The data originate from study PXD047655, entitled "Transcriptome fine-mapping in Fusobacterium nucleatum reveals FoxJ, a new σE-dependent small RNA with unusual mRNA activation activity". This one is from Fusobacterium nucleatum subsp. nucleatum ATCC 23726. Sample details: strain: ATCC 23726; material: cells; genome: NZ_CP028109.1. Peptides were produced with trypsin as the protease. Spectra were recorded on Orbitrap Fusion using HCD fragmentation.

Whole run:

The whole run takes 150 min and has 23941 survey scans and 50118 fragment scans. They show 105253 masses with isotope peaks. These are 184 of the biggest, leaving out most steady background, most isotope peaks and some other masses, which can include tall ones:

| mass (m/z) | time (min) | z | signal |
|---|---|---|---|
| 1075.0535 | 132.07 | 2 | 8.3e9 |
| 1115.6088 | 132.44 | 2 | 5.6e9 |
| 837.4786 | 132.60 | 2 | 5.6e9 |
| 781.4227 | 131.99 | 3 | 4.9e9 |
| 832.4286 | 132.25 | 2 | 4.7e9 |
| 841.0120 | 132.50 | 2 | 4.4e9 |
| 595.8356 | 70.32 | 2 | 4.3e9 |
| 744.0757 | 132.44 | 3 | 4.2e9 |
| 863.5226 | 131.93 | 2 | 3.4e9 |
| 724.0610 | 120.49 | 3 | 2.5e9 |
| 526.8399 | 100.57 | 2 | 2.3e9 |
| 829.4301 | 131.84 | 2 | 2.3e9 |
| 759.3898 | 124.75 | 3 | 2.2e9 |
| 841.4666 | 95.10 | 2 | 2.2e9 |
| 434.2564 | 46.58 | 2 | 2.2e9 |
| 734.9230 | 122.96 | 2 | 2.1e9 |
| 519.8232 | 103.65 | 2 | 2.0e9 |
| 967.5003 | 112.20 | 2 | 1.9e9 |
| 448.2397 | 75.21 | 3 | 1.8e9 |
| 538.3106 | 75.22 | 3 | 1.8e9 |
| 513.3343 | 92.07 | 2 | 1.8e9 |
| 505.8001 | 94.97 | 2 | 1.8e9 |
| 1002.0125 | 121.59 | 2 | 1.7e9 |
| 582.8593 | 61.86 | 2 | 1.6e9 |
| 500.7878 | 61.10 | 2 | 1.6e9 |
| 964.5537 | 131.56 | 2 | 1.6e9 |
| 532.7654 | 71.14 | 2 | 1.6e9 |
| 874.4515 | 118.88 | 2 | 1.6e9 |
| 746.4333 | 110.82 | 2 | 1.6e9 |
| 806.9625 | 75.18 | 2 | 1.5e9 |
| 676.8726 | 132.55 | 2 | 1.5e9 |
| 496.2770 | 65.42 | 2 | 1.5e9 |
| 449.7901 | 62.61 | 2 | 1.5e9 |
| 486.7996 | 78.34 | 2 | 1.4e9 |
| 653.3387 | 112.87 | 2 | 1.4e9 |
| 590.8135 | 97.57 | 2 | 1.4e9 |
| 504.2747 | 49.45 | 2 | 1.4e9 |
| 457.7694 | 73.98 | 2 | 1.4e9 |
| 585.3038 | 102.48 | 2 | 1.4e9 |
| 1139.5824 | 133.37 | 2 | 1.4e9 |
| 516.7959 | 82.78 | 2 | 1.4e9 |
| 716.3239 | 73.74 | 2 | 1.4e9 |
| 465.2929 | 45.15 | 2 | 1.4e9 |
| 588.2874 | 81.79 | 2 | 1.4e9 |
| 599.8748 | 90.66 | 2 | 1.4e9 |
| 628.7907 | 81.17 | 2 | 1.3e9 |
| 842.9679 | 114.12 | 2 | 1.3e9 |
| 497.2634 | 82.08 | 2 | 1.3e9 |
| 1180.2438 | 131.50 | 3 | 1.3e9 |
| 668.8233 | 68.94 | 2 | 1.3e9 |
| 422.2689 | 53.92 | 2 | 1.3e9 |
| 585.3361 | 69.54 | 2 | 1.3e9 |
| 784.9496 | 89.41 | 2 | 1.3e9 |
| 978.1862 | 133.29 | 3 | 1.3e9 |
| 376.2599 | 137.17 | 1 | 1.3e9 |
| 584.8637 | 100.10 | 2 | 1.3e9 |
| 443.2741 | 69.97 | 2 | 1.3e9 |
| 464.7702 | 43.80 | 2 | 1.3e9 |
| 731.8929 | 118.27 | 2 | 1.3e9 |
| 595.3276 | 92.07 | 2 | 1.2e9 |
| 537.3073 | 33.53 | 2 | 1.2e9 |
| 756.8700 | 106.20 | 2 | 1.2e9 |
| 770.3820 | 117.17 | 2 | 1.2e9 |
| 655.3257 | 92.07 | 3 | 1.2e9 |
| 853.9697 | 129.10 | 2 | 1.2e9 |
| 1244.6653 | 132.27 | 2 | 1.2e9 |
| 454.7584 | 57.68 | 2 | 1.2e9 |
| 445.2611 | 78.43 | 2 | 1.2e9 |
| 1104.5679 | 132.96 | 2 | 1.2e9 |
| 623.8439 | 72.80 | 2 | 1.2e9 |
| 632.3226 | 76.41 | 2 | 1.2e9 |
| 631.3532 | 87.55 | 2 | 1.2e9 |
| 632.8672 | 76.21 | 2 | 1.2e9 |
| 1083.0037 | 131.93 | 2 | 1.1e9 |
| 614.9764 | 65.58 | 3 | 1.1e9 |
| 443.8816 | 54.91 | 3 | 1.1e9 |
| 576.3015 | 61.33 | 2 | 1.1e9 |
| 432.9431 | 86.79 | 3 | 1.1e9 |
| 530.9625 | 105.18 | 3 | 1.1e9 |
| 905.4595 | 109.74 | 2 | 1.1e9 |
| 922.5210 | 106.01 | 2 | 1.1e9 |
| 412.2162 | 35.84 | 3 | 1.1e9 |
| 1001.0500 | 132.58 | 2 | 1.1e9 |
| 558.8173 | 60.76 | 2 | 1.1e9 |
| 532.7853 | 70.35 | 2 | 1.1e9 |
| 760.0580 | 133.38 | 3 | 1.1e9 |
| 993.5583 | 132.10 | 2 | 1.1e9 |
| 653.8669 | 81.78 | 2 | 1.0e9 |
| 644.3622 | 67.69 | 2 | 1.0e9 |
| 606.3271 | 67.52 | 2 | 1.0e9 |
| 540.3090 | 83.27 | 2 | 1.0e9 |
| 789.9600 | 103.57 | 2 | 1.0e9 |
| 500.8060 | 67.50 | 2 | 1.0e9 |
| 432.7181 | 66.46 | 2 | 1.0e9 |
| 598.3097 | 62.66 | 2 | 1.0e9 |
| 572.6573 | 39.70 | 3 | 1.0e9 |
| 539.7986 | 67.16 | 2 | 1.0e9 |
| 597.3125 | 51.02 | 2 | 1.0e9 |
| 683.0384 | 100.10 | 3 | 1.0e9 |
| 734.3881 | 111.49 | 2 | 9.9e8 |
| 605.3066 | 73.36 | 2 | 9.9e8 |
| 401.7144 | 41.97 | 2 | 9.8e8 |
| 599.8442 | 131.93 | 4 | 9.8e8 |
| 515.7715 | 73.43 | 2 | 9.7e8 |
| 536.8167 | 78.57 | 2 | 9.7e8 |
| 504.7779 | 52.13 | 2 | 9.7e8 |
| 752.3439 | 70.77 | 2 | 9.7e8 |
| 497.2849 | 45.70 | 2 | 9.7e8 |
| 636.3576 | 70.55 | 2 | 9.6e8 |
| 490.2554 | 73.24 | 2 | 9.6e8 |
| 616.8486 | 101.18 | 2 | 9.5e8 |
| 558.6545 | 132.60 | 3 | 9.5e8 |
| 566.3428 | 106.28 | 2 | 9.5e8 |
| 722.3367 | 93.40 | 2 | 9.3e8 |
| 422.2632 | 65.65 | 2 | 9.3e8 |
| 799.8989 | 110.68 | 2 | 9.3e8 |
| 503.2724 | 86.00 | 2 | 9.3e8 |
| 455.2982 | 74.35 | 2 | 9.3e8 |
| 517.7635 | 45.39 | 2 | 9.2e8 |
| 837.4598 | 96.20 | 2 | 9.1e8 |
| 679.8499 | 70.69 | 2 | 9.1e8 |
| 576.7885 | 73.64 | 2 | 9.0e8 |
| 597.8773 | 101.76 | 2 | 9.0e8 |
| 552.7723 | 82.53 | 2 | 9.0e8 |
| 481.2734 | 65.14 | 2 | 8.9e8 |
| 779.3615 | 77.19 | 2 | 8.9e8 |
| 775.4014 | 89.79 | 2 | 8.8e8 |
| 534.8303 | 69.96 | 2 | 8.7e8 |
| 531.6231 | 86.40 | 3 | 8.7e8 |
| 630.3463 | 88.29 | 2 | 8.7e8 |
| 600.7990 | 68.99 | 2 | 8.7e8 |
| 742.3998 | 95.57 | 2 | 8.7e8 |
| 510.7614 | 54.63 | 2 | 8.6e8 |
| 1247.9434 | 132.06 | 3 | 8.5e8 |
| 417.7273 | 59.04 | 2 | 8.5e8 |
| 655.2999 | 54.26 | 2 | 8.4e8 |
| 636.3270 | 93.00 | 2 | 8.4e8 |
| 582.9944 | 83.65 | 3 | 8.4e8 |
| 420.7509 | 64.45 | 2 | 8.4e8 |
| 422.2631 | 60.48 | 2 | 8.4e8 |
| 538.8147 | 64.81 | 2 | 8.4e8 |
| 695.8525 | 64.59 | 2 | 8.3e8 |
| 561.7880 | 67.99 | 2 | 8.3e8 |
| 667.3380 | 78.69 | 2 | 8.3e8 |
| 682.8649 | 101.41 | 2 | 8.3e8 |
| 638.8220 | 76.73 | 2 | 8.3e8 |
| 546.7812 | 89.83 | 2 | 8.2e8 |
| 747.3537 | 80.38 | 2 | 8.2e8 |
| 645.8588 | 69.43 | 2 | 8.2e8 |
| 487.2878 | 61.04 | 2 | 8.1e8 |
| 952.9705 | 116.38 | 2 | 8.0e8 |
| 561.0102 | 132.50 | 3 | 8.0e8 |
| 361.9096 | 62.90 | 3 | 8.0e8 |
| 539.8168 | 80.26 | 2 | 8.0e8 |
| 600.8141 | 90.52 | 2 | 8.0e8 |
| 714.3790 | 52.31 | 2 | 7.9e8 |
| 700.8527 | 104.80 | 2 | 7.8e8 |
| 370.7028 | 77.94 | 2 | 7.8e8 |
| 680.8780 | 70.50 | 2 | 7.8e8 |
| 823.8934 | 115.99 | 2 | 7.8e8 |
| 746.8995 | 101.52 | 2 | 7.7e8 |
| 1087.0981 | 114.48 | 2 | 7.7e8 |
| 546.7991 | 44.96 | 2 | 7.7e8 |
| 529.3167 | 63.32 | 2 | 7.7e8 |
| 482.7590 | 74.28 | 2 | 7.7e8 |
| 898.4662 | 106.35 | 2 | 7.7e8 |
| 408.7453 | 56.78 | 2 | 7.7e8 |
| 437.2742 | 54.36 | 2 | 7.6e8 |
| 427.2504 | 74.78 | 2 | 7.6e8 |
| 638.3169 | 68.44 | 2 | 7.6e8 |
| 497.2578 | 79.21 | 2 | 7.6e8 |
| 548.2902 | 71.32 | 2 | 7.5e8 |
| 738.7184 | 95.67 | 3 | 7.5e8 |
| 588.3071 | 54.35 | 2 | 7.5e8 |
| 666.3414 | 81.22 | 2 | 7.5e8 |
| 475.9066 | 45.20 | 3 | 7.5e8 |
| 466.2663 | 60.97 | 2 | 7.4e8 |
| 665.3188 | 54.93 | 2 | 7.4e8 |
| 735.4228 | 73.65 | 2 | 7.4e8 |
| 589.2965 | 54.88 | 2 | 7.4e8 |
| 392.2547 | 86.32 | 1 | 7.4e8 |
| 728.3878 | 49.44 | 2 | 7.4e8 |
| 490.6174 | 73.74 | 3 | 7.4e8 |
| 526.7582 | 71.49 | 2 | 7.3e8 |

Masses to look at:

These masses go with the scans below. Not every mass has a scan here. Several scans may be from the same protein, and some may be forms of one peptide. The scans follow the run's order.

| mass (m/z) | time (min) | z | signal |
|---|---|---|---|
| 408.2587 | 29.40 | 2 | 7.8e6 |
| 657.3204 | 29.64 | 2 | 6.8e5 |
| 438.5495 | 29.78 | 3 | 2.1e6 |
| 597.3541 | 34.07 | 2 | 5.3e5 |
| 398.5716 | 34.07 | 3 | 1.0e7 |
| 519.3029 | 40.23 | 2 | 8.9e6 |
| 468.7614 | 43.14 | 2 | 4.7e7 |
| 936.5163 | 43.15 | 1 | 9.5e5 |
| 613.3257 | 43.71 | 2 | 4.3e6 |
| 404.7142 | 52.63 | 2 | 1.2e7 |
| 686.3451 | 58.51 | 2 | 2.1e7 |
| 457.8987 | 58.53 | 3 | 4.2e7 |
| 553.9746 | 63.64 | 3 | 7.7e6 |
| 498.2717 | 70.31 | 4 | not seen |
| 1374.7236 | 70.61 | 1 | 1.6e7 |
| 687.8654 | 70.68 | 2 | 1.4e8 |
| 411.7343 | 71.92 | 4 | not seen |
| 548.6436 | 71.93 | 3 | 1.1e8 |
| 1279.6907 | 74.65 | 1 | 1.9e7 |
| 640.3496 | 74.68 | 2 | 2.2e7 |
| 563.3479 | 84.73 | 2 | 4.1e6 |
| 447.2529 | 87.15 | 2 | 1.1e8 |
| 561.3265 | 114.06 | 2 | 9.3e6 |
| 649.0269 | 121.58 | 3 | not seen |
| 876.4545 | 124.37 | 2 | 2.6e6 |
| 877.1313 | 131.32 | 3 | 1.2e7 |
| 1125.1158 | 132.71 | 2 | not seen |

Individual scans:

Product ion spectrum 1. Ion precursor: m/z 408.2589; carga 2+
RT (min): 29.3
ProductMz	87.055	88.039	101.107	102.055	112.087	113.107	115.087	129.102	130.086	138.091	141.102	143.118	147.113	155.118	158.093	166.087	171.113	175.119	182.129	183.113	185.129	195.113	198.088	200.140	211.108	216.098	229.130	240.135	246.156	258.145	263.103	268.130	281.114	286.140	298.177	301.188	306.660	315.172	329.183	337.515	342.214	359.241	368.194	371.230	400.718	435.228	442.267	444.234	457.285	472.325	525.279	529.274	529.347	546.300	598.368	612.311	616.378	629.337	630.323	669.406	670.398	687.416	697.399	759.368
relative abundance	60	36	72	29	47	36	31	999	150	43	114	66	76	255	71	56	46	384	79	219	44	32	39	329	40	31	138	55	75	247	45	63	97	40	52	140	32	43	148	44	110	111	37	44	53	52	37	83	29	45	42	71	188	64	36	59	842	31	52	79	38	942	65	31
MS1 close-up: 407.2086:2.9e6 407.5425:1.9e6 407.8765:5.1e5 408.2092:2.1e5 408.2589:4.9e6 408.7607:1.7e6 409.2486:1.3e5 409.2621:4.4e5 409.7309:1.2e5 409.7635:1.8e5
Candidates:
1. KASGIIAR - firm
From: ATP synthase subunit alpha (atpA, Q8RGE0)
Fragment matches:
101.11 a1
112.09 imm R-NH3
143.12 int(GI-CO)
158.09 y1-NH3
171.11 int(GI)
175.12 y1
182.13 b2-H2O
183.11 b2-NH3
185.13 int(IA)
198.09 int(ASG-H2O)
200.14 b2
216.10 int(ASG)
229.13 y2-NH3
240.14 int(SGI-H2O)
246.16 y2
258.15 int(SGI)
329.18 int(ASGI)
342.21 y3-NH3
359.24 y3
371.23 int(SGII)
472.33 y4
529.35 y5
598.37 y6-H2O
616.38 y6
669.41 y7-H2O
687.42 y7

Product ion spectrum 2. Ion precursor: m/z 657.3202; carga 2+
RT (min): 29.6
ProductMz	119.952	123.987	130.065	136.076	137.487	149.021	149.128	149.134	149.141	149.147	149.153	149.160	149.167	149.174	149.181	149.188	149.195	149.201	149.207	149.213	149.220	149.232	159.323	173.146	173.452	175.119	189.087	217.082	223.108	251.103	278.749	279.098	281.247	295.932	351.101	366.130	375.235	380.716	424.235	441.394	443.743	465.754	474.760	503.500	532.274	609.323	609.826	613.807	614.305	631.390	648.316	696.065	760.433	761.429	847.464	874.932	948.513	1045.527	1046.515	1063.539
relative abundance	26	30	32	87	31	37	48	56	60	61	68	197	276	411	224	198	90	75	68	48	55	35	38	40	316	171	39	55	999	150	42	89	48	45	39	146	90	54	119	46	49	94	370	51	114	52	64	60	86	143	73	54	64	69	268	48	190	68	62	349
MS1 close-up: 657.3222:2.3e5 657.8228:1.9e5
Candidates:
1. YSDTSTIEELR - fair
From: SNF2 family N-terminal domain protein (HMPREF0397_0344, D5RAV9), if the peptide is right
Fragment matches:
136.08 imm Y
175.12 y1
217.08 int(DT)
223.11 a2
251.10 b2
366.13 b3
380.72 y6^2
424.24 y7^2
465.75 y8-H2O^2
474.76 y8^2
532.27 y9^2
648.32 precursor-H2O^2
760.43 y6
847.46 y7
948.51 y8
1045.53 y9-H2O
1046.52 y9-NH3
1063.54 y9

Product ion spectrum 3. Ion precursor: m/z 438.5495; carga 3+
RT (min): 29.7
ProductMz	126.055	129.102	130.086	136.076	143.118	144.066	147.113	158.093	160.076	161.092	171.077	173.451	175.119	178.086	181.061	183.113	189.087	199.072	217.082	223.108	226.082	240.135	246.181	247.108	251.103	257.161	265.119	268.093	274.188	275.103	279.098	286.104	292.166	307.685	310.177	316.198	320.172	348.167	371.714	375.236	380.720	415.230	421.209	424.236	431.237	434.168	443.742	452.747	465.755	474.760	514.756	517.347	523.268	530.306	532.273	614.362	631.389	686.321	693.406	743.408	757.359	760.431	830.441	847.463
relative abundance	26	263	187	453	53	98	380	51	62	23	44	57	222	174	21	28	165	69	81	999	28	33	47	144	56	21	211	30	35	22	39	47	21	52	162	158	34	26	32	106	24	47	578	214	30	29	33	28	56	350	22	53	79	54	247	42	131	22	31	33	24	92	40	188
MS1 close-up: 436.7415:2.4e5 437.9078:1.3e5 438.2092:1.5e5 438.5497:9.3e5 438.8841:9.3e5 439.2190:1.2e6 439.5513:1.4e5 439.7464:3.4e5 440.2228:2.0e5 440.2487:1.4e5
Candidates:
1. YSDTSTIEELR - fair
From: SNF2 family N-terminal domain protein (HMPREF0397_0344, D5RAV9), if the peptide is right
Fragment matches:
136.08 imm Y
158.09 y1-NH3
175.12 y1
223.11 a2
251.10 b2
371.71 y6-H2O^2
380.72 y6^2
415.23 y7-H2O^2
424.24 y7^2
465.76 y8-H2O^2
474.76 y8^2
523.27 y9-H2O^2
532.27 y9^2
743.41 y6-NH3
760.43 y6
830.44 y7-NH3
847.46 y7

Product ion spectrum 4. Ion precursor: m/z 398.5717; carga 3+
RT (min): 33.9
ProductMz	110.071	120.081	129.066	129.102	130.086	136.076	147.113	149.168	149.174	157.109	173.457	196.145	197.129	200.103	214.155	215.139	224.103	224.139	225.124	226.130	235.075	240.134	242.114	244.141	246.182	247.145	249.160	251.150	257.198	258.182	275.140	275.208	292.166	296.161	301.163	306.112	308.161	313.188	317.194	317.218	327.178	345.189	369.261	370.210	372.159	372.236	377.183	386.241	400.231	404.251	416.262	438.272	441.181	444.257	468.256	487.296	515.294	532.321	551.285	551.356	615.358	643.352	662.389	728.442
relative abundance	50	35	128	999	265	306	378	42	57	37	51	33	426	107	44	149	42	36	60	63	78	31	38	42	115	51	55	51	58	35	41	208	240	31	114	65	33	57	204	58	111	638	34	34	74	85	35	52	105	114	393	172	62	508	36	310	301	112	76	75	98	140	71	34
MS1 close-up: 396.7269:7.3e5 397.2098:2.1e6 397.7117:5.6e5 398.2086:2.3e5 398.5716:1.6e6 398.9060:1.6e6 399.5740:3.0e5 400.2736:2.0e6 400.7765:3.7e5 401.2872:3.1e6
Candidates:
1. RSTVAQIYKK - firm
From: ATP synthase subunit alpha (atpA, Q8RGE0)
Fragment matches:
129.10 y1-H2O
130.09 y1-NH3
136.08 imm Y
147.11 y1
200.10 int(AQ)
226.13 b2-H2O
244.14 b2
257.20 y2-H2O
258.18 y2-NH3
275.21 y2
292.17 int(YK)
313.19 int(AQI)
317.19 a3
327.18 b3-H2O
345.19 b3
370.21 b7-NH3^2
416.26 a4
438.27 y3
444.26 b4
487.30 a5
515.29 b5
551.36 y4
615.36 a6
643.35 b6
662.39 y5-NH3

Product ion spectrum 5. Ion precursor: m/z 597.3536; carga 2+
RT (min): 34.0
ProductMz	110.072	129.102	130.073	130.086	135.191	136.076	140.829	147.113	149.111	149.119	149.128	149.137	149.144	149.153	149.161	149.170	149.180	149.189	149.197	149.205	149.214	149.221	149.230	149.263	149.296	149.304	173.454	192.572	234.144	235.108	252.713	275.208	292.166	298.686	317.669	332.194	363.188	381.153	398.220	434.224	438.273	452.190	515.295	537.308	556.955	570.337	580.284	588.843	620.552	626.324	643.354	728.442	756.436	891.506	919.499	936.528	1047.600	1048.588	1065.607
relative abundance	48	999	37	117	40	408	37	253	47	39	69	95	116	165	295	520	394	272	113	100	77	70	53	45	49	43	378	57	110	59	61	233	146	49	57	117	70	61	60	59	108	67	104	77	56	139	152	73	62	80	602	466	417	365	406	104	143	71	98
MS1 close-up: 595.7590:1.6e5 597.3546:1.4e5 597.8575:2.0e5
Same neutral mass as scan 4, at another charge and at about the same time. The peaks in common include scan 4's b5, b6, y1, y2 and y3.
Candidates:
1. RSTVAQIYKK - firm
From: ATP synthase subunit alpha (atpA, Q8RGE0)
Fragment matches:
129.10 y1-H2O
130.09 y1-NH3
136.08 imm Y
147.11 y1
275.21 y2
438.27 y3
515.30 b5
588.84 precursor-NH3^2
626.32 b6-NH3
643.35 b6
728.44 a7
756.44 b7
891.51 a8
919.50 b8
1047.60 b9

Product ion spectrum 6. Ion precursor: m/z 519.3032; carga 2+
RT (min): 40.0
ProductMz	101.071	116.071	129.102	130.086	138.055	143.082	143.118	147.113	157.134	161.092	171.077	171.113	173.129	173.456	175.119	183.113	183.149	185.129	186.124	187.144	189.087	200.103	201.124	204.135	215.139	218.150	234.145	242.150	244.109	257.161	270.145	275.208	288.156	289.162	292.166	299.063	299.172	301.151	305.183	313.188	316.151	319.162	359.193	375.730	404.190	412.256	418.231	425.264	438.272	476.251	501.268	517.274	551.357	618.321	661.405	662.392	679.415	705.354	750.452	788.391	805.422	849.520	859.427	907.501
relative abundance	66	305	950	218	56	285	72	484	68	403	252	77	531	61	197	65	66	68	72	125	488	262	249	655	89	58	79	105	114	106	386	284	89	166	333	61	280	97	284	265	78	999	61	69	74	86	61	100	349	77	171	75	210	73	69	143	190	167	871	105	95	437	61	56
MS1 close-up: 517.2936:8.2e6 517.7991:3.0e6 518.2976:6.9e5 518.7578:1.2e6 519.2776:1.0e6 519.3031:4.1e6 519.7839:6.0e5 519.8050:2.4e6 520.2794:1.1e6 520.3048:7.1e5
Relative to scan 5, the neutral mass is about 156.10 Da lighter. Shared peaks include scan 5's y1, y2 and y3. Moved by the same mass: that scan's b5 to 359.19 (b4 here).
Candidates:
1. STVAQIYKK - firm
From: ATP synthase subunit alpha (atpA, Q8RGE0)
Fragment matches:
101.07 imm Q
129.10 y1-H2O
130.09 y1-NH3
147.11 y1
161.09 a2
171.08 b2-H2O
189.09 b2
270.15 b3-H2O
275.21 y2
288.16 b3
299.17 int(VAQ)
313.19 int(AQI)
359.19 b4
375.73 y6^2
412.26 int(VAQI)
425.26 y7^2
438.27 y3
476.25 int(AQIY)
551.36 y4
662.39 y5-NH3
679.42 y5
750.45 y6
849.52 y7
Looks chimeric with: IAM(+15.99)STLDGGR (2+, m/z 518.76): y1 175.12, b2 185.13, y3 289.16, y4 404.19, y5 517.27, y6 618.32, y7 705.35

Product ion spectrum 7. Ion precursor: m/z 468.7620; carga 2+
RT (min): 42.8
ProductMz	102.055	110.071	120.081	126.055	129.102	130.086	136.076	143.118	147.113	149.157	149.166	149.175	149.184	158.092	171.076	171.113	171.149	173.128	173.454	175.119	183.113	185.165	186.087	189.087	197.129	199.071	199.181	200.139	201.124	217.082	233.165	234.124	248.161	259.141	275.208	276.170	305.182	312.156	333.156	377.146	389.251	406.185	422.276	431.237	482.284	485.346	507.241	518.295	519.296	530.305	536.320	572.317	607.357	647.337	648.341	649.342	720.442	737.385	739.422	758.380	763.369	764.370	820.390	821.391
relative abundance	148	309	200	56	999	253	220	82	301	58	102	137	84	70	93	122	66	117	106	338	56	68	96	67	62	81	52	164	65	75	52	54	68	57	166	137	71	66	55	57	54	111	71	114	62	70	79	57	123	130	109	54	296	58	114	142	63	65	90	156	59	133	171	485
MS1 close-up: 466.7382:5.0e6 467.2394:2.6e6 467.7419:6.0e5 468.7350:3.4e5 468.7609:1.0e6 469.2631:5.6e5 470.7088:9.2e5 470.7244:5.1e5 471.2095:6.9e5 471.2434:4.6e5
Candidates:
1. ESIANFKK - firm
From: ATP synthase subunit alpha (atpA, Q8RGE0)
Fragment matches:
102.06 a1
120.08 imm F
129.10 y1-H2O
130.09 y1-NH3
147.11 y1
189.09 a2
199.07 b2-H2O
217.08 b2
275.21 y2
312.16 b3-H2O
333.16 int(ANF)
422.28 y3
519.30 y4-NH3
536.32 y4
607.36 y5
720.44 y6

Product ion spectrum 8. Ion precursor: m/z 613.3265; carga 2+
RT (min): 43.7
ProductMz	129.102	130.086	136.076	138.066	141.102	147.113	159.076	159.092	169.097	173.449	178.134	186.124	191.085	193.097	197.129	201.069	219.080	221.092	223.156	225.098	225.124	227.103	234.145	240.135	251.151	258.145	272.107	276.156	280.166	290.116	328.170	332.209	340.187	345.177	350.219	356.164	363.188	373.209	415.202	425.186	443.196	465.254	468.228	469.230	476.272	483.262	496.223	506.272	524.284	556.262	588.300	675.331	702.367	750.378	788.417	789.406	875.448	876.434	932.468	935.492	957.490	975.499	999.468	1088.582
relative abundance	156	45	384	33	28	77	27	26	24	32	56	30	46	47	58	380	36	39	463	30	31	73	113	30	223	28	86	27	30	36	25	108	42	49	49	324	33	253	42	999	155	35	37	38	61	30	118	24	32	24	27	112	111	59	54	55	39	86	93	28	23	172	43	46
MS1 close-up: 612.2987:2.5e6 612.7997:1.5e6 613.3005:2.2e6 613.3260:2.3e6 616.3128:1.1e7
Candidates:
1. HIVSSPELESK - firm
From: SNF2 family N-terminal domain protein (HMPREF0397_0344, D5RAV9)
Fragment matches:
129.10 y1-H2O
130.09 y1-NH3
147.11 y1
223.16 a2
234.15 y2
251.15 b2
332.21 b3-H2O
340.19 int(PEL)
345.18 y3-H2O
350.22 b3
363.19 y3
469.23 int(PELE)
476.27 y4
506.27 b5-H2O
524.28 b5
556.26 int(PELES)
702.37 y6
750.38 b7
789.41 y7
876.43 y8
957.49 y9-H2O
975.50 y9
1088.58 y10
Looks chimeric with: AGYGSISSQPEK (2+, m/z 612.30): y2 276.16, y3 373.21, y5 588.30, y6 675.33, y7 788.42, y8 875.45, y9 932.47

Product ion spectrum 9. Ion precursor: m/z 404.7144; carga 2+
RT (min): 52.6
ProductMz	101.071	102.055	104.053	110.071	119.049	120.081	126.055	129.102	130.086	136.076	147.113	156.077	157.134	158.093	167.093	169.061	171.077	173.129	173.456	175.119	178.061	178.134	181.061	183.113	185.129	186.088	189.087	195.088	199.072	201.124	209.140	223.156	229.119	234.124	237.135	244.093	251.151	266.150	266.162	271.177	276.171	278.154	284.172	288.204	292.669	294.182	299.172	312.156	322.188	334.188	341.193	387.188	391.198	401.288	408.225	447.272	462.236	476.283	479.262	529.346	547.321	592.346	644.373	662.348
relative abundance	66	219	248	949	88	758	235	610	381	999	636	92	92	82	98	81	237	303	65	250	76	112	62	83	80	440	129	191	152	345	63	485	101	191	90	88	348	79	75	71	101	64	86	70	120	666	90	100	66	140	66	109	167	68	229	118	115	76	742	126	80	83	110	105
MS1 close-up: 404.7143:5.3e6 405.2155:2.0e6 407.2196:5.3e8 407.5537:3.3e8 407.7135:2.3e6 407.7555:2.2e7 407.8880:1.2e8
Compared with scan 7, the neutral mass is about 128.10 Da lighter. Shared peaks include that scan's y1. Shifted by that mass: that scan's y3 to 294.18 (y2 here), y4 to 408.23 (y3 here), y5 to 479.26 (y4 here), y6 to 592.35 (y5 here).
Candidates:
1. ESIANFK - firm
From: ATP synthase subunit alpha (atpA, Q8RGE0)
Fragment matches:
102.06 a1
120.08 imm F
129.10 y1-H2O
130.09 y1-NH3
147.11 y1
189.09 a2
199.07 b2-H2O
276.17 y2-H2O
294.18 y2
299.17 int(IAN)
312.16 b3-H2O
391.20 y3-NH3
408.23 y3
462.24 y4-NH3
479.26 y4
592.35 y5
662.35 y6-NH3

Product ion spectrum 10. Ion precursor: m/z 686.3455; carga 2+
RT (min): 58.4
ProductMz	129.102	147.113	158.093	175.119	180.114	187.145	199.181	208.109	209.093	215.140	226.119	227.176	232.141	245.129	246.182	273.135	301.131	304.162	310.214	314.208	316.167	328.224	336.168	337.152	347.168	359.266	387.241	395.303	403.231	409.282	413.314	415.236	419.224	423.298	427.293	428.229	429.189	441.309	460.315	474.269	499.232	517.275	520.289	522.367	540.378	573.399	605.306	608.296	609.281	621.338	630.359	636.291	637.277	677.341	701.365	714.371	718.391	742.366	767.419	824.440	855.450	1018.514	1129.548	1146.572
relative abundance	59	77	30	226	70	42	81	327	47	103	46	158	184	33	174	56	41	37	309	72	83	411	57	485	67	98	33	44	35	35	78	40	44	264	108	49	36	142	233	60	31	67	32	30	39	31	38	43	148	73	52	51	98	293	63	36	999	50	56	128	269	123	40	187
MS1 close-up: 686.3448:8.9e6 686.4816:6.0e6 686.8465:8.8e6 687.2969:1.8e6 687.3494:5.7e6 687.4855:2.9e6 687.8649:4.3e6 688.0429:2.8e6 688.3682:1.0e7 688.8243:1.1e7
Candidates:
1. QPQYHPFAVER - firm
From: ATP synthase subunit alpha (atpA, Q8RGE0)
Fragment matches:
158.09 y1-NH3
175.12 y1
208.11 b2-H2O
209.09 b2-NH3
226.12 b2
245.13 int(PF)
273.14 int(YH-CO)
301.13 int(YH)
304.16 y2
316.17 int(PFA)
336.17 b3-H2O
337.15 b3-NH3
403.23 y3
415.24 int(PFAV)
419.22 y7-H2O^2
428.23 y7^2
429.19 int(QYH)
474.27 y4
499.23 b4-H2O
621.34 y5
636.29 b5-H2O
637.28 b5-NH3
677.34 precursor-H2O^2
701.37 y6-NH3
718.39 y6
855.45 y7
1018.51 y8
1129.55 y9-NH3
1146.57 y9

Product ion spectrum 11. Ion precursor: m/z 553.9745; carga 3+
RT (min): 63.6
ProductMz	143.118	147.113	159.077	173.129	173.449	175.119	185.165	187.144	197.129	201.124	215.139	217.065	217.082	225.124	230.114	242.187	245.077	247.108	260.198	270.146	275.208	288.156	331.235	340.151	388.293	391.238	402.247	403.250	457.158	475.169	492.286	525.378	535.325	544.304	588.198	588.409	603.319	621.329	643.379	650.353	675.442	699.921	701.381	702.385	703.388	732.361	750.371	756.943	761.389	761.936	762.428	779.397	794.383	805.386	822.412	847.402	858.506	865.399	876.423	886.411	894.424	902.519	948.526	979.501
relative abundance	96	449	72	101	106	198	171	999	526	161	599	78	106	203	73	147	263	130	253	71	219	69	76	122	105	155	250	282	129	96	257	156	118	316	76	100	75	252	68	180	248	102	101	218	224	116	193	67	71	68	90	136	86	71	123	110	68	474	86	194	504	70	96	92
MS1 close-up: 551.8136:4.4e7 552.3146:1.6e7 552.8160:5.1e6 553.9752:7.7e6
Candidates:
1. M(+15.99)NIRPEEVSSIIKK - good
From: ATP synthase subunit alpha (atpA, Q8RGE0)
Fragment matches:
147.11 y1
275.21 y2
388.29 y3
588.41 y5
643.38 y11^2
675.44 y6
699.92 y12^2
756.94 y13^2
822.41 b7-CH4SO
886.41 b7
Looks chimeric with: ELDEETMLK (2+, m/z 554.27): y2 260.20, y3 391.24, y4 492.29, y5 621.33, y6 750.37, y7 865.40

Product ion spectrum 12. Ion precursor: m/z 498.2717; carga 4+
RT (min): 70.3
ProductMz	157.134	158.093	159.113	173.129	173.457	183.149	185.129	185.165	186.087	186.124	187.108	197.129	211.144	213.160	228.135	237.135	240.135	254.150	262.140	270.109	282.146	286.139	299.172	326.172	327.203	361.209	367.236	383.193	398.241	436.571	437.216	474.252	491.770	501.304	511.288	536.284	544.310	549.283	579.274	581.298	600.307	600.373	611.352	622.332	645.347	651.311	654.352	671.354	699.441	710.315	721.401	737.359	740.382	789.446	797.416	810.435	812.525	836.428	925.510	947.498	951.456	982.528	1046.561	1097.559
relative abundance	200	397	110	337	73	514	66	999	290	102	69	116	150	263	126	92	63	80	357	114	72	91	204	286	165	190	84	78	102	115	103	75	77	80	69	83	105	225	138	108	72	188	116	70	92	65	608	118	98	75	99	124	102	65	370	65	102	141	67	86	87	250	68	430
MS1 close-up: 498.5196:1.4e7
Candidates:
1. VINALGDPIDGKGEIHVDK - firm
From: ATP synthase subunit alpha (atpA, Q8RGE0)
Fragment matches:
157.13 int(AL-CO)
158.09 int(NA-CO)
183.15 int(PI-CO)
185.13 int(AL)
185.17 a2
186.09 int(NA)
186.12 int(GK)
211.14 int(PI)
213.16 b2
228.14 int(IN)
237.14 int(HV)
262.14 y2
270.11 int(GDP)
286.14 int(LGD)
299.17 int(INA)
326.17 int(DPI)
327.20 b3
361.21 y3
383.19 int(LGDP)
398.24 b4
436.57 y12^3
437.22 int(GEIH)
491.77 y9^2
511.29 int(PIDGK)
549.28 y10^2
611.35 y5
645.35 y12-H2O^2
654.35 y12^2
797.42 y7
925.51 y8
982.53 y9
1097.56 y10

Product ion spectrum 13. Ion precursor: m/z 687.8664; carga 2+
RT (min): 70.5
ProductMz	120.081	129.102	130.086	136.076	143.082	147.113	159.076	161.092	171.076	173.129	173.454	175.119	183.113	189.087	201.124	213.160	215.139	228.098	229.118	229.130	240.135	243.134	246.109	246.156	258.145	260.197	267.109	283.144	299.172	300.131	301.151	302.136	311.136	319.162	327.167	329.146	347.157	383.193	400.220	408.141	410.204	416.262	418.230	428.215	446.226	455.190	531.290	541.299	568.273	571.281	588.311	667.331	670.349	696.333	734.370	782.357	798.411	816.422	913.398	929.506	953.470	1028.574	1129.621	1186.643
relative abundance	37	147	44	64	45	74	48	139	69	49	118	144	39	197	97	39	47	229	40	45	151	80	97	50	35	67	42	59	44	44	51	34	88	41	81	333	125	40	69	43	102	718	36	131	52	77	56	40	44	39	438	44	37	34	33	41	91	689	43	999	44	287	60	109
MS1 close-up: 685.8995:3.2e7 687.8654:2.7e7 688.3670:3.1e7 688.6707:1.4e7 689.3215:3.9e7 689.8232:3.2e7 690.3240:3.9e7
Candidates:
1. TSGTVLEVGDGIAR - firm
From: ATP synthase subunit alpha (atpA, Q8RGE0)
Fragment matches:
159.08 int(GT)
161.09 a2
171.08 b2-H2O
173.13 int(TV-CO)
175.12 y1
183.11 int(TV-H2O)
189.09 b2
201.12 int(TV)
213.16 int(VL)
215.14 int(LE-CO)
228.10 b3-H2O
229.12 int(EV)
229.13 y2-NH3
240.14 int(GTV-H2O)
243.13 int(LE)
246.11 b3
246.16 y2
258.15 int(GTV)
319.16 a4
329.15 b4-H2O
347.16 b4
416.26 y4
418.23 a5
428.22 b5-H2O
446.23 b5
531.29 y5
541.30 b6-H2O
571.28 y6-NH3
588.31 y6
798.41 y8-H2O
816.42 y8
929.51 y9
1028.57 y10
1129.62 y11
1186.64 y12
Looks chimeric with: TSHEIQKVEVMDYEDLK (3+, m/z 688.67): y1 147.11, y2 260.20, b4 455.19, b5 568.27, y5 667.33, b6 696.33, y6 782.36, y7 913.40

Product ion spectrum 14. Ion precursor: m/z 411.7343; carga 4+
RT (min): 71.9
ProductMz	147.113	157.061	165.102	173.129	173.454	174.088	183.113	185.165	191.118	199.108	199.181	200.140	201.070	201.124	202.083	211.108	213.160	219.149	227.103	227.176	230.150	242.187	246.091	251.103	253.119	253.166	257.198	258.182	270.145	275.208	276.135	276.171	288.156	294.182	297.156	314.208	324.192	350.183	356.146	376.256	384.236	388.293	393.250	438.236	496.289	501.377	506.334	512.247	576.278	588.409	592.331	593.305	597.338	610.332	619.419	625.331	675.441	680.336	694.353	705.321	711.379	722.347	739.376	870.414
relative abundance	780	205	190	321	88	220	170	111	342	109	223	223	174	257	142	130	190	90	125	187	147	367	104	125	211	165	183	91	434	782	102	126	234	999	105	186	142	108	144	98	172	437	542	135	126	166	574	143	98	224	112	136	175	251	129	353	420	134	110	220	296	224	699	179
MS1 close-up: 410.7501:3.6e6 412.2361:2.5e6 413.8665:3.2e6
Compared with scan 11, the neutral mass is about 15.99 Da lighter. Recurring here: that scan's y1, y2, y3, y5 and y6. Moved by the same mass: that scan's b7 to 870.41.
Candidates:
1. MNIRPEEVSSIIKK - firm
From: ATP synthase subunit alpha (atpA, Q8RGE0)
Fragment matches:
147.11 y1
246.09 b2
257.20 y2-H2O
258.18 y2-NH3
270.15 int(SSI-H2O)
275.21 y2
288.16 int(SSI)
314.21 int(SII)
356.15 int(PEE)
384.24 int(NIR)
388.29 y3
496.29 int(IRPE)
501.38 y4
512.25 int(RPEE)
588.41 y5
675.44 y6
870.41 b7

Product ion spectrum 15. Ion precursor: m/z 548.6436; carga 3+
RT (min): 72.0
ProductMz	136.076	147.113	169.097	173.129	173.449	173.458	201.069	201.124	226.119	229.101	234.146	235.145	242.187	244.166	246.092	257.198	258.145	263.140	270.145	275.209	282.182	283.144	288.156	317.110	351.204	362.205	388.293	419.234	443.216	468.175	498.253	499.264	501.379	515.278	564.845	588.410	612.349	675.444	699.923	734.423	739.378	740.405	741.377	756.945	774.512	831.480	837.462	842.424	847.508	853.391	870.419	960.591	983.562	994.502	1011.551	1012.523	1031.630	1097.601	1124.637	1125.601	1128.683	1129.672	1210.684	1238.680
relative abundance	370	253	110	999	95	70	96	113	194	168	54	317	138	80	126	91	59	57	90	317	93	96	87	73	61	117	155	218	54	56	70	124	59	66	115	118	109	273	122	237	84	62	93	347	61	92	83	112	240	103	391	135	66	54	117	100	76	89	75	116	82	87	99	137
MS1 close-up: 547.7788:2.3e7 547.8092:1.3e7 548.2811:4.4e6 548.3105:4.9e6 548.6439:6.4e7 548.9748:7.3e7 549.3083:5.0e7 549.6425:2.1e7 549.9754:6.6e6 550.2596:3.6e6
The same neutral mass as scan 14, at another charge and at about the same time. The peaks in common include scan 14's b2, b7, y1, y2, y3, y4, y5 and y6.
Candidates:
1. MNIRPEEVSSIIKK - firm
From: ATP synthase subunit alpha (atpA, Q8RGE0)
Fragment matches:
147.11 y1
246.09 b2
257.20 y2-H2O
258.15 b4^2
275.21 y2
388.29 y3
498.25 b4-NH3
501.38 y4
515.28 b4
588.41 y5
675.44 y6
699.92 y12^2
740.41 b13-H2O^2
741.38 b6
756.95 y13^2
774.51 y7
842.42 a7
853.39 b7-NH3
870.42 b7
Looks chimeric with: SISDNPALLGKPTGFK (3+, m/z 548.97): b2 201.12, b3 288.16, y3 351.20, y7 734.42, y8 847.51, y9 960.59, y10 1031.63, y11 1128.68

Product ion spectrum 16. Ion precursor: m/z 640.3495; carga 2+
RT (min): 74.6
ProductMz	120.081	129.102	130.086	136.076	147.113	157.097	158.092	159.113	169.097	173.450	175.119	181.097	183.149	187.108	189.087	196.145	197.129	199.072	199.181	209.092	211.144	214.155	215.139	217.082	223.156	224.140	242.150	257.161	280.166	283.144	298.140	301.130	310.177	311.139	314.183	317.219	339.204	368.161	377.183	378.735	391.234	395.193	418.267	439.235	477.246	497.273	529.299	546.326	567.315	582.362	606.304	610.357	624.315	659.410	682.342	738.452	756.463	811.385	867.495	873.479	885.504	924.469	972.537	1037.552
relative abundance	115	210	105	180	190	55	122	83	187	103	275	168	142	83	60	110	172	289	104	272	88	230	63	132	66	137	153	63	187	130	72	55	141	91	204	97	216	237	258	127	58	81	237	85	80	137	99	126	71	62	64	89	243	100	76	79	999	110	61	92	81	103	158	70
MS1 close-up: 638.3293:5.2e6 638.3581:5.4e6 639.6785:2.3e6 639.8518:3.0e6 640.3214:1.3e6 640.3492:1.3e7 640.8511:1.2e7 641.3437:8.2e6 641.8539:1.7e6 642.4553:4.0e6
Candidates:
1. (-17.03)-QPVSEPLQTGIK - firm
From: ATP synthase subunit alpha (atpA, Q8RGE0)
Fragment matches:
129.10 y1-H2O
130.09 y1-NH3
147.11 y1
181.10 a2
209.09 b2
280.17 a3
317.22 y3
339.20 int(PLQ)
377.18 b4-H2O
378.74 y7^2
395.19 b4
418.27 y4
497.27 int(PLQTG)
529.30 y5-NH3
546.33 y5
610.36 int(PLQTGI)
659.41 y6
738.45 y7-H2O
756.46 y7
867.50 y8-H2O
885.50 y8
972.54 y9

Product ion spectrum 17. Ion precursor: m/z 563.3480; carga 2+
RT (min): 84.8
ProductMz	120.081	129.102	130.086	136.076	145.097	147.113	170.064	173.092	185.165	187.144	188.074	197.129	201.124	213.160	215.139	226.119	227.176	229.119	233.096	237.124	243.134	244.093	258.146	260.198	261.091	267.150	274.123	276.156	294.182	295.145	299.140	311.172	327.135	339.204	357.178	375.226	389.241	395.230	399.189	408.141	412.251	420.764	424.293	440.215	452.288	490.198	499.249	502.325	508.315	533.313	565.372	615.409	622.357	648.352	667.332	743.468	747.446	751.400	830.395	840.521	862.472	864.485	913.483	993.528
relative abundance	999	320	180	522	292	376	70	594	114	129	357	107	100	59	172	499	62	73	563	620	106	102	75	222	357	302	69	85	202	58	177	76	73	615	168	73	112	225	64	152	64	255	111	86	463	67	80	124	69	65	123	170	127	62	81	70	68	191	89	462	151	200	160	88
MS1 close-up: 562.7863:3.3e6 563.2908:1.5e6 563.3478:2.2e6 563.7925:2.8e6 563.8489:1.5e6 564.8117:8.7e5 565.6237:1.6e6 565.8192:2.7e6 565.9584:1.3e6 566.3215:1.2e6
Candidates:
1. TAIPQIIIEK - firm
From: SNF2 family N-terminal domain protein (HMPREF0397_0344, D5RAV9)
Fragment matches:
129.10 y1-H2O
130.09 y1-NH3
145.10 a2
147.11 y1
173.09 b2
258.15 y2-H2O
276.16 y2
339.20 int(IPQ)
389.24 y3
412.25 y7-NH3^2
420.76 y7^2
452.29 int(IPQI)
502.33 y4
565.37 int(PQIII)
615.41 y5
743.47 y6
840.52 y7
Looks chimeric with: MEIENLTFK (2+, m/z 562.79): b2 261.09, y2 294.18, y3 395.23, y4 508.32, y5 622.36, y6 751.40, y7 864.49, y8 993.53

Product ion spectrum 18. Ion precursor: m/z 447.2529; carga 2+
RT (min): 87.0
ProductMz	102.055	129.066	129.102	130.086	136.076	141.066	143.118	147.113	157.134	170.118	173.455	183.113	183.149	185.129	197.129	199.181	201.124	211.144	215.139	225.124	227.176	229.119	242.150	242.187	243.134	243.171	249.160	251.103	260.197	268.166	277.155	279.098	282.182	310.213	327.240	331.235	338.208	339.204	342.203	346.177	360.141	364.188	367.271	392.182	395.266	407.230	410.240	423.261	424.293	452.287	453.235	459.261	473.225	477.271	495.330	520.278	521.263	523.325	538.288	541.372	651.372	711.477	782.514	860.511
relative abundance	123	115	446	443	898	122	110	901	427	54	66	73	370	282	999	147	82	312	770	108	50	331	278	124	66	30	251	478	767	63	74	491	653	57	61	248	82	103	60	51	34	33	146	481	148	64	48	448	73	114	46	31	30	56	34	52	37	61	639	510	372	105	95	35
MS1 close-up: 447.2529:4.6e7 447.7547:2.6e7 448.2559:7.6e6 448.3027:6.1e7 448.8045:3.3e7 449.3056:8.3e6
Candidates:
1. ELLDYLK - tentative
2. EIIDYIK - tentative
From: ATP synthase subunit alpha (atpA, Q8RGE0)
Fragment matches, taking the likeliest candidate:
102.06 a1
129.10 y1-H2O
130.09 y1-NH3
136.08 imm Y
147.11 y1
215.14 a2
225.12 b2-H2O
242.19 y2-H2O
243.13 b2
243.17 y2-NH3
260.20 y2
338.21 b3-H2O
342.20 int(LLD)
392.18 int(LDY)
423.26 y3
453.24 b4-H2O
520.28 y4-H2O
521.26 y4-NH3
538.29 y4
651.37 y5

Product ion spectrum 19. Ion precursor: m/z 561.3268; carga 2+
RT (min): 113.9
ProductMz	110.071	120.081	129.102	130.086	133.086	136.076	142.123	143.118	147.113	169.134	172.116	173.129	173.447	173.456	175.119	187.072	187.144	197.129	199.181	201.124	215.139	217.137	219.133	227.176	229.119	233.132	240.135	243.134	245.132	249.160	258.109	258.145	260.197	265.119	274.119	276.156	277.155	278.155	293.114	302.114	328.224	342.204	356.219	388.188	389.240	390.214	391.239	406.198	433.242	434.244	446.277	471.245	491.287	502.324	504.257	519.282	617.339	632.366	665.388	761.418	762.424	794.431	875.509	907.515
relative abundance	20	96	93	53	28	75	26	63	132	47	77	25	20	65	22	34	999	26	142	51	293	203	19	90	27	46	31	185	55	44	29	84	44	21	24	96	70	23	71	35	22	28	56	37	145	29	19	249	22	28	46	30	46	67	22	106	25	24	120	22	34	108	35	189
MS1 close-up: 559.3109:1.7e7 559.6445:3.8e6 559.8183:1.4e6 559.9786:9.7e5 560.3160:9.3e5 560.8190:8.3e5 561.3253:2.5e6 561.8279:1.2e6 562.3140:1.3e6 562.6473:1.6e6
Candidates:
1. TLLEYLLEK - firm
From: SNF2 family N-terminal domain protein (HMPREF0397_0344, D5RAV9)
Fragment matches:
129.10 y1-H2O
130.09 y1-NH3
136.08 imm Y
147.11 y1
187.14 a2
197.13 b2-H2O
199.18 int(LL-CO)
215.14 b2
227.18 int(LL)
243.13 int(LE)
249.16 int(YL-CO)
258.15 y2-H2O
265.12 int(EY-CO)
276.16 y2
277.16 int(YL)
293.11 int(EY)
328.22 b3
356.22 int(LLE)
388.19 int(LEY-H2O)
389.24 y3
406.20 int(LEY)
502.32 y4
519.28 int(LLEY)
665.39 y5
794.43 y6
907.52 y7

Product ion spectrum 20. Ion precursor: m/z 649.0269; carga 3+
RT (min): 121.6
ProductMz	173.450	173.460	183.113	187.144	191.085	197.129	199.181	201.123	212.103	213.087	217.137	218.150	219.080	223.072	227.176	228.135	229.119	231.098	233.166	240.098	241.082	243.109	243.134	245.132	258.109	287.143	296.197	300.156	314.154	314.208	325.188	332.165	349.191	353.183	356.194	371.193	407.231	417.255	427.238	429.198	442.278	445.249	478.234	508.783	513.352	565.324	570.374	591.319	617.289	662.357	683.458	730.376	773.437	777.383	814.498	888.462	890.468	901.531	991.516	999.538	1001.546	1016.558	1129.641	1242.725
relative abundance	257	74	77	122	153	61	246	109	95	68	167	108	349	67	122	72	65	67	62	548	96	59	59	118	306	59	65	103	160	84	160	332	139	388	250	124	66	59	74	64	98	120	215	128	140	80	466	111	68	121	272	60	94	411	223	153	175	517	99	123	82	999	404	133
Candidates: no peptide assigned
Seems to contain ions of: LNQIGSLTETLDAIEMAK (3+, m/z 649.68): y2 218.15, b2 228.14, y3 349.19, b3 356.19, y4 478.23, y5 591.32, y6 662.36, y7 777.38, y8 890.47, y9 991.52

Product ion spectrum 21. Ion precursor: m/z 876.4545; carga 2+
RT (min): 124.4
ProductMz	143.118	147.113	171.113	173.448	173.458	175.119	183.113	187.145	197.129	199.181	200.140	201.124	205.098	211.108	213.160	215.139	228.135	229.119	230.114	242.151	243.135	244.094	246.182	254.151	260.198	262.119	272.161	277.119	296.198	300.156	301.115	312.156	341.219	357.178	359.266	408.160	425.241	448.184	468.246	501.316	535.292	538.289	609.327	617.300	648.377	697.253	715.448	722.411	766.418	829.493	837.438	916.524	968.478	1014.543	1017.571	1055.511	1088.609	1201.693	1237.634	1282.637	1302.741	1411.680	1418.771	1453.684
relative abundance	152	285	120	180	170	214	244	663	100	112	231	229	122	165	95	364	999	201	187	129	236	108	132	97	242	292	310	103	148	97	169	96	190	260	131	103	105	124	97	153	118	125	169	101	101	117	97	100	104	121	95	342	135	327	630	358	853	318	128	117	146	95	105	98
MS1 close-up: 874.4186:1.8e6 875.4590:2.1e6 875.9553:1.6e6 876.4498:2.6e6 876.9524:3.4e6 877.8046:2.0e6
Candidates:
1. INLENLSSDMFEIVK - good
From: SNF2 family N-terminal domain protein (HMPREF0397_0344, D5RAV9)
Fragment matches:
147.11 y1
200.14 a2
211.11 b2-NH3
228.14 b2
246.18 y2
341.22 b3
357.18 int(NLE)
359.27 y3
408.16 int(MFE)
766.42 y6
968.48 y8
1055.51 y9
1282.64 y11
1411.68 y12
Looks chimeric with: FGGADTLATSNTIAAAIR (2+, m/z 875.46): y1 175.12, b2 205.10, b3 262.12, b5 448.18, y5 501.32, y7 715.45, y8 829.49, y9 916.52, y10 1017.57, y11 1088.61, y12 1201.69, y13 1302.74

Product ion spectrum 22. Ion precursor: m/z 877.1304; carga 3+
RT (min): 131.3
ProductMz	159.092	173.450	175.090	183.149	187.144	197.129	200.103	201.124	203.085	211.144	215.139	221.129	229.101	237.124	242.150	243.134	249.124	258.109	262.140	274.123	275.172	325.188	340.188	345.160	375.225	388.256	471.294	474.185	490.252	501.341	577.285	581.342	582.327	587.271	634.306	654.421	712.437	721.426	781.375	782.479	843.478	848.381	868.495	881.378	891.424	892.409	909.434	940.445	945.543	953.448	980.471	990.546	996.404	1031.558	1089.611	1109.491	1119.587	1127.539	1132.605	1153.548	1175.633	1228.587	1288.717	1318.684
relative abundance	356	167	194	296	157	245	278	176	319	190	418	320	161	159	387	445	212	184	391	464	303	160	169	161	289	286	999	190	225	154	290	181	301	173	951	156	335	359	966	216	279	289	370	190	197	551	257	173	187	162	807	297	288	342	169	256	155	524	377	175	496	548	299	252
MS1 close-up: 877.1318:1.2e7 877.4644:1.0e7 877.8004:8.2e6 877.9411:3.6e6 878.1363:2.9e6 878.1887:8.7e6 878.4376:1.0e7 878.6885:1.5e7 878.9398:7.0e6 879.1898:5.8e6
Candidates:
1. VKLELAQYTELLTFAQFGSDLDK - firm
From: ATP synthase subunit alpha (atpA, Q8RGE0)
Fragment matches:
211.14 b2-NH3
262.14 y2
375.23 y3
490.25 y4
577.29 y5
634.31 y6
654.42 b6
781.38 y7
782.48 b7
891.42 y8-H2O
892.41 y8-NH3
909.43 y8
945.54 b8
980.47 y9
1127.54 y10
1175.63 b10
1228.59 y11
1288.72 b11

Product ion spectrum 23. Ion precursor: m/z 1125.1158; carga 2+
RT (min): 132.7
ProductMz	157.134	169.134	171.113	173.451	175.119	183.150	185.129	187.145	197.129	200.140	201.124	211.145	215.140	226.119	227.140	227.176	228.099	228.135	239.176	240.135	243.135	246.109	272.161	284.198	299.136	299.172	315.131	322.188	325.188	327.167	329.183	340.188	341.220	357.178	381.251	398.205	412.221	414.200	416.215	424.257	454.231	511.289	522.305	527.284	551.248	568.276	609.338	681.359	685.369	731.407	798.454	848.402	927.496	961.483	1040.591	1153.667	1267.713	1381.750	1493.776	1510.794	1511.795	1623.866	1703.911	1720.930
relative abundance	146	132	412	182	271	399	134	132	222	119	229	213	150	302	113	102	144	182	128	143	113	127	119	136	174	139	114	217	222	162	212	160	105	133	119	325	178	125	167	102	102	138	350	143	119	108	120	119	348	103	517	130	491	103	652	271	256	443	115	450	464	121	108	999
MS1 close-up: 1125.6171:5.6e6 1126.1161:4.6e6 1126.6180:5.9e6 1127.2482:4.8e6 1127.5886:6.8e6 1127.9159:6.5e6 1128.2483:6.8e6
Candidates:
1. VALSGTPIENNLLELYSLFR - firm
From: SNF2 family N-terminal domain protein (HMPREF0397_0344, D5RAV9)
Fragment matches:
157.13 int(AL-CO)
171.11 b2
175.12 y1
183.15 int(PI-CO)
185.13 int(AL)
200.14 int(NL-CO)
201.12 int(LS)
211.15 int(PI)
215.14 int(IE-CO)
227.18 int(LL)
228.10 int(SGT-H2O)
228.14 int(NL)
243.14 int(IE)
246.11 int(SGT)
272.16 int(ALS)
284.20 b3
322.19 y2
329.18 int(ALSG)
340.19 int(PIE)
341.22 int(NLL)
357.18 int(IEN)
454.23 int(PIEN)
511.29 b6-H2O
522.31 y4
568.28 int(PIENN)
681.36 int(PIENNL)
685.37 y5
798.45 y6
927.50 y7
1153.67 y9
1267.71 y10
1381.75 y11
1493.78 y12-NH3
1510.79 y12
1511.80 y12 isotope
1623.87 y13
1703.91 y14-NH3
1720.93 y14

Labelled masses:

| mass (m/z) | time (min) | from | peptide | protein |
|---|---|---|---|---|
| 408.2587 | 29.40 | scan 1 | KASGIIAR | atpA |
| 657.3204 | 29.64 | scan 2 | YSDTSTIEELR (uncertain) | SNF2 family N-terminal domain protein (D5RAV9), if the peptide is right |
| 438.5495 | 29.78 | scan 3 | YSDTSTIEELR (uncertain) | SNF2 family N-terminal domain protein (D5RAV9), if the peptide is right |
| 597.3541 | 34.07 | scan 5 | RSTVAQIYKK | atpA |
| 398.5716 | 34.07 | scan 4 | RSTVAQIYKK | atpA |
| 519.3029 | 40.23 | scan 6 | STVAQIYKK | atpA |
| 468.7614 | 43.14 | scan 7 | ESIANFKK | atpA |
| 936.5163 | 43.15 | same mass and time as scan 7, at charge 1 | ESIANFKK | atpA |
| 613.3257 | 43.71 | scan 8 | HIVSSPELESK | SNF2 family N-terminal domain protein (D5RAV9) |
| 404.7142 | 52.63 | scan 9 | ESIANFK | atpA |
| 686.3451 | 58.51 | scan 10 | QPQYHPFAVER | atpA |
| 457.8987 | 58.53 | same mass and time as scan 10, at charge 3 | QPQYHPFAVER | atpA |
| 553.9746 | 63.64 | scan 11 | M(+15.99)NIRPEEVSSIIKK | atpA |
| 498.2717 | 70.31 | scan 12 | VINALGDPIDGKGEIHVDK | atpA |
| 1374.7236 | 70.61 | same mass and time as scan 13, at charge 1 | TSGTVLEVGDGIAR | atpA |
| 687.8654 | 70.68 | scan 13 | TSGTVLEVGDGIAR | atpA |
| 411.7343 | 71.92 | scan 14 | MNIRPEEVSSIIKK | atpA |
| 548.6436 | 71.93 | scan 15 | MNIRPEEVSSIIKK | atpA |
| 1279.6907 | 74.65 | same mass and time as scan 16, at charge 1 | (-17.03)-QPVSEPLQTGIK | atpA |
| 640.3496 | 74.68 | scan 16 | (-17.03)-QPVSEPLQTGIK | atpA |
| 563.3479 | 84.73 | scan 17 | TAIPQIIIEK | SNF2 family N-terminal domain protein (D5RAV9) |
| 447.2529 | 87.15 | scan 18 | ELLDYLK (I or L uncertain) | atpA |
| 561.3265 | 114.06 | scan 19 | TLLEYLLEK | SNF2 family N-terminal domain protein (D5RAV9) |
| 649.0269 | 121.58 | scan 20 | unassigned | - |
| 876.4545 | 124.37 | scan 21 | INLENLSSDMFEIVK | SNF2 family N-terminal domain protein (D5RAV9) |
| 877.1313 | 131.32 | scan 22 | VKLELAQYTELLTFAQFGSDLDK | atpA |
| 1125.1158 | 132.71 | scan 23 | VALSGTPIENNLLELYSLFR | SNF2 family N-terminal domain protein (D5RAV9) |

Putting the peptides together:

- Scans 1, 4, 5, 6, 7, 9, 10, 11, 12, 13, 14, 15, 16, 18 and 22: 12 peptides of ATP synthase subunit alpha (atpA, Q8RGE0). These scans cover residues 1-14, 27-40, 107-125, 132-151, 202-211, 382-404, 422-432, 459-465 and 490-497 of its 500 residues.
- Scans 8, 17, 19, 21 and 23: 5 peptides of SNF2 family N-terminal domain protein (HMPREF0397_0344, D5RAV9). These scans cover residues 70-78, 193-202, 248-262, 590-609 and 717-727 of its 899 residues. Scans 2 and 3 may belong here too.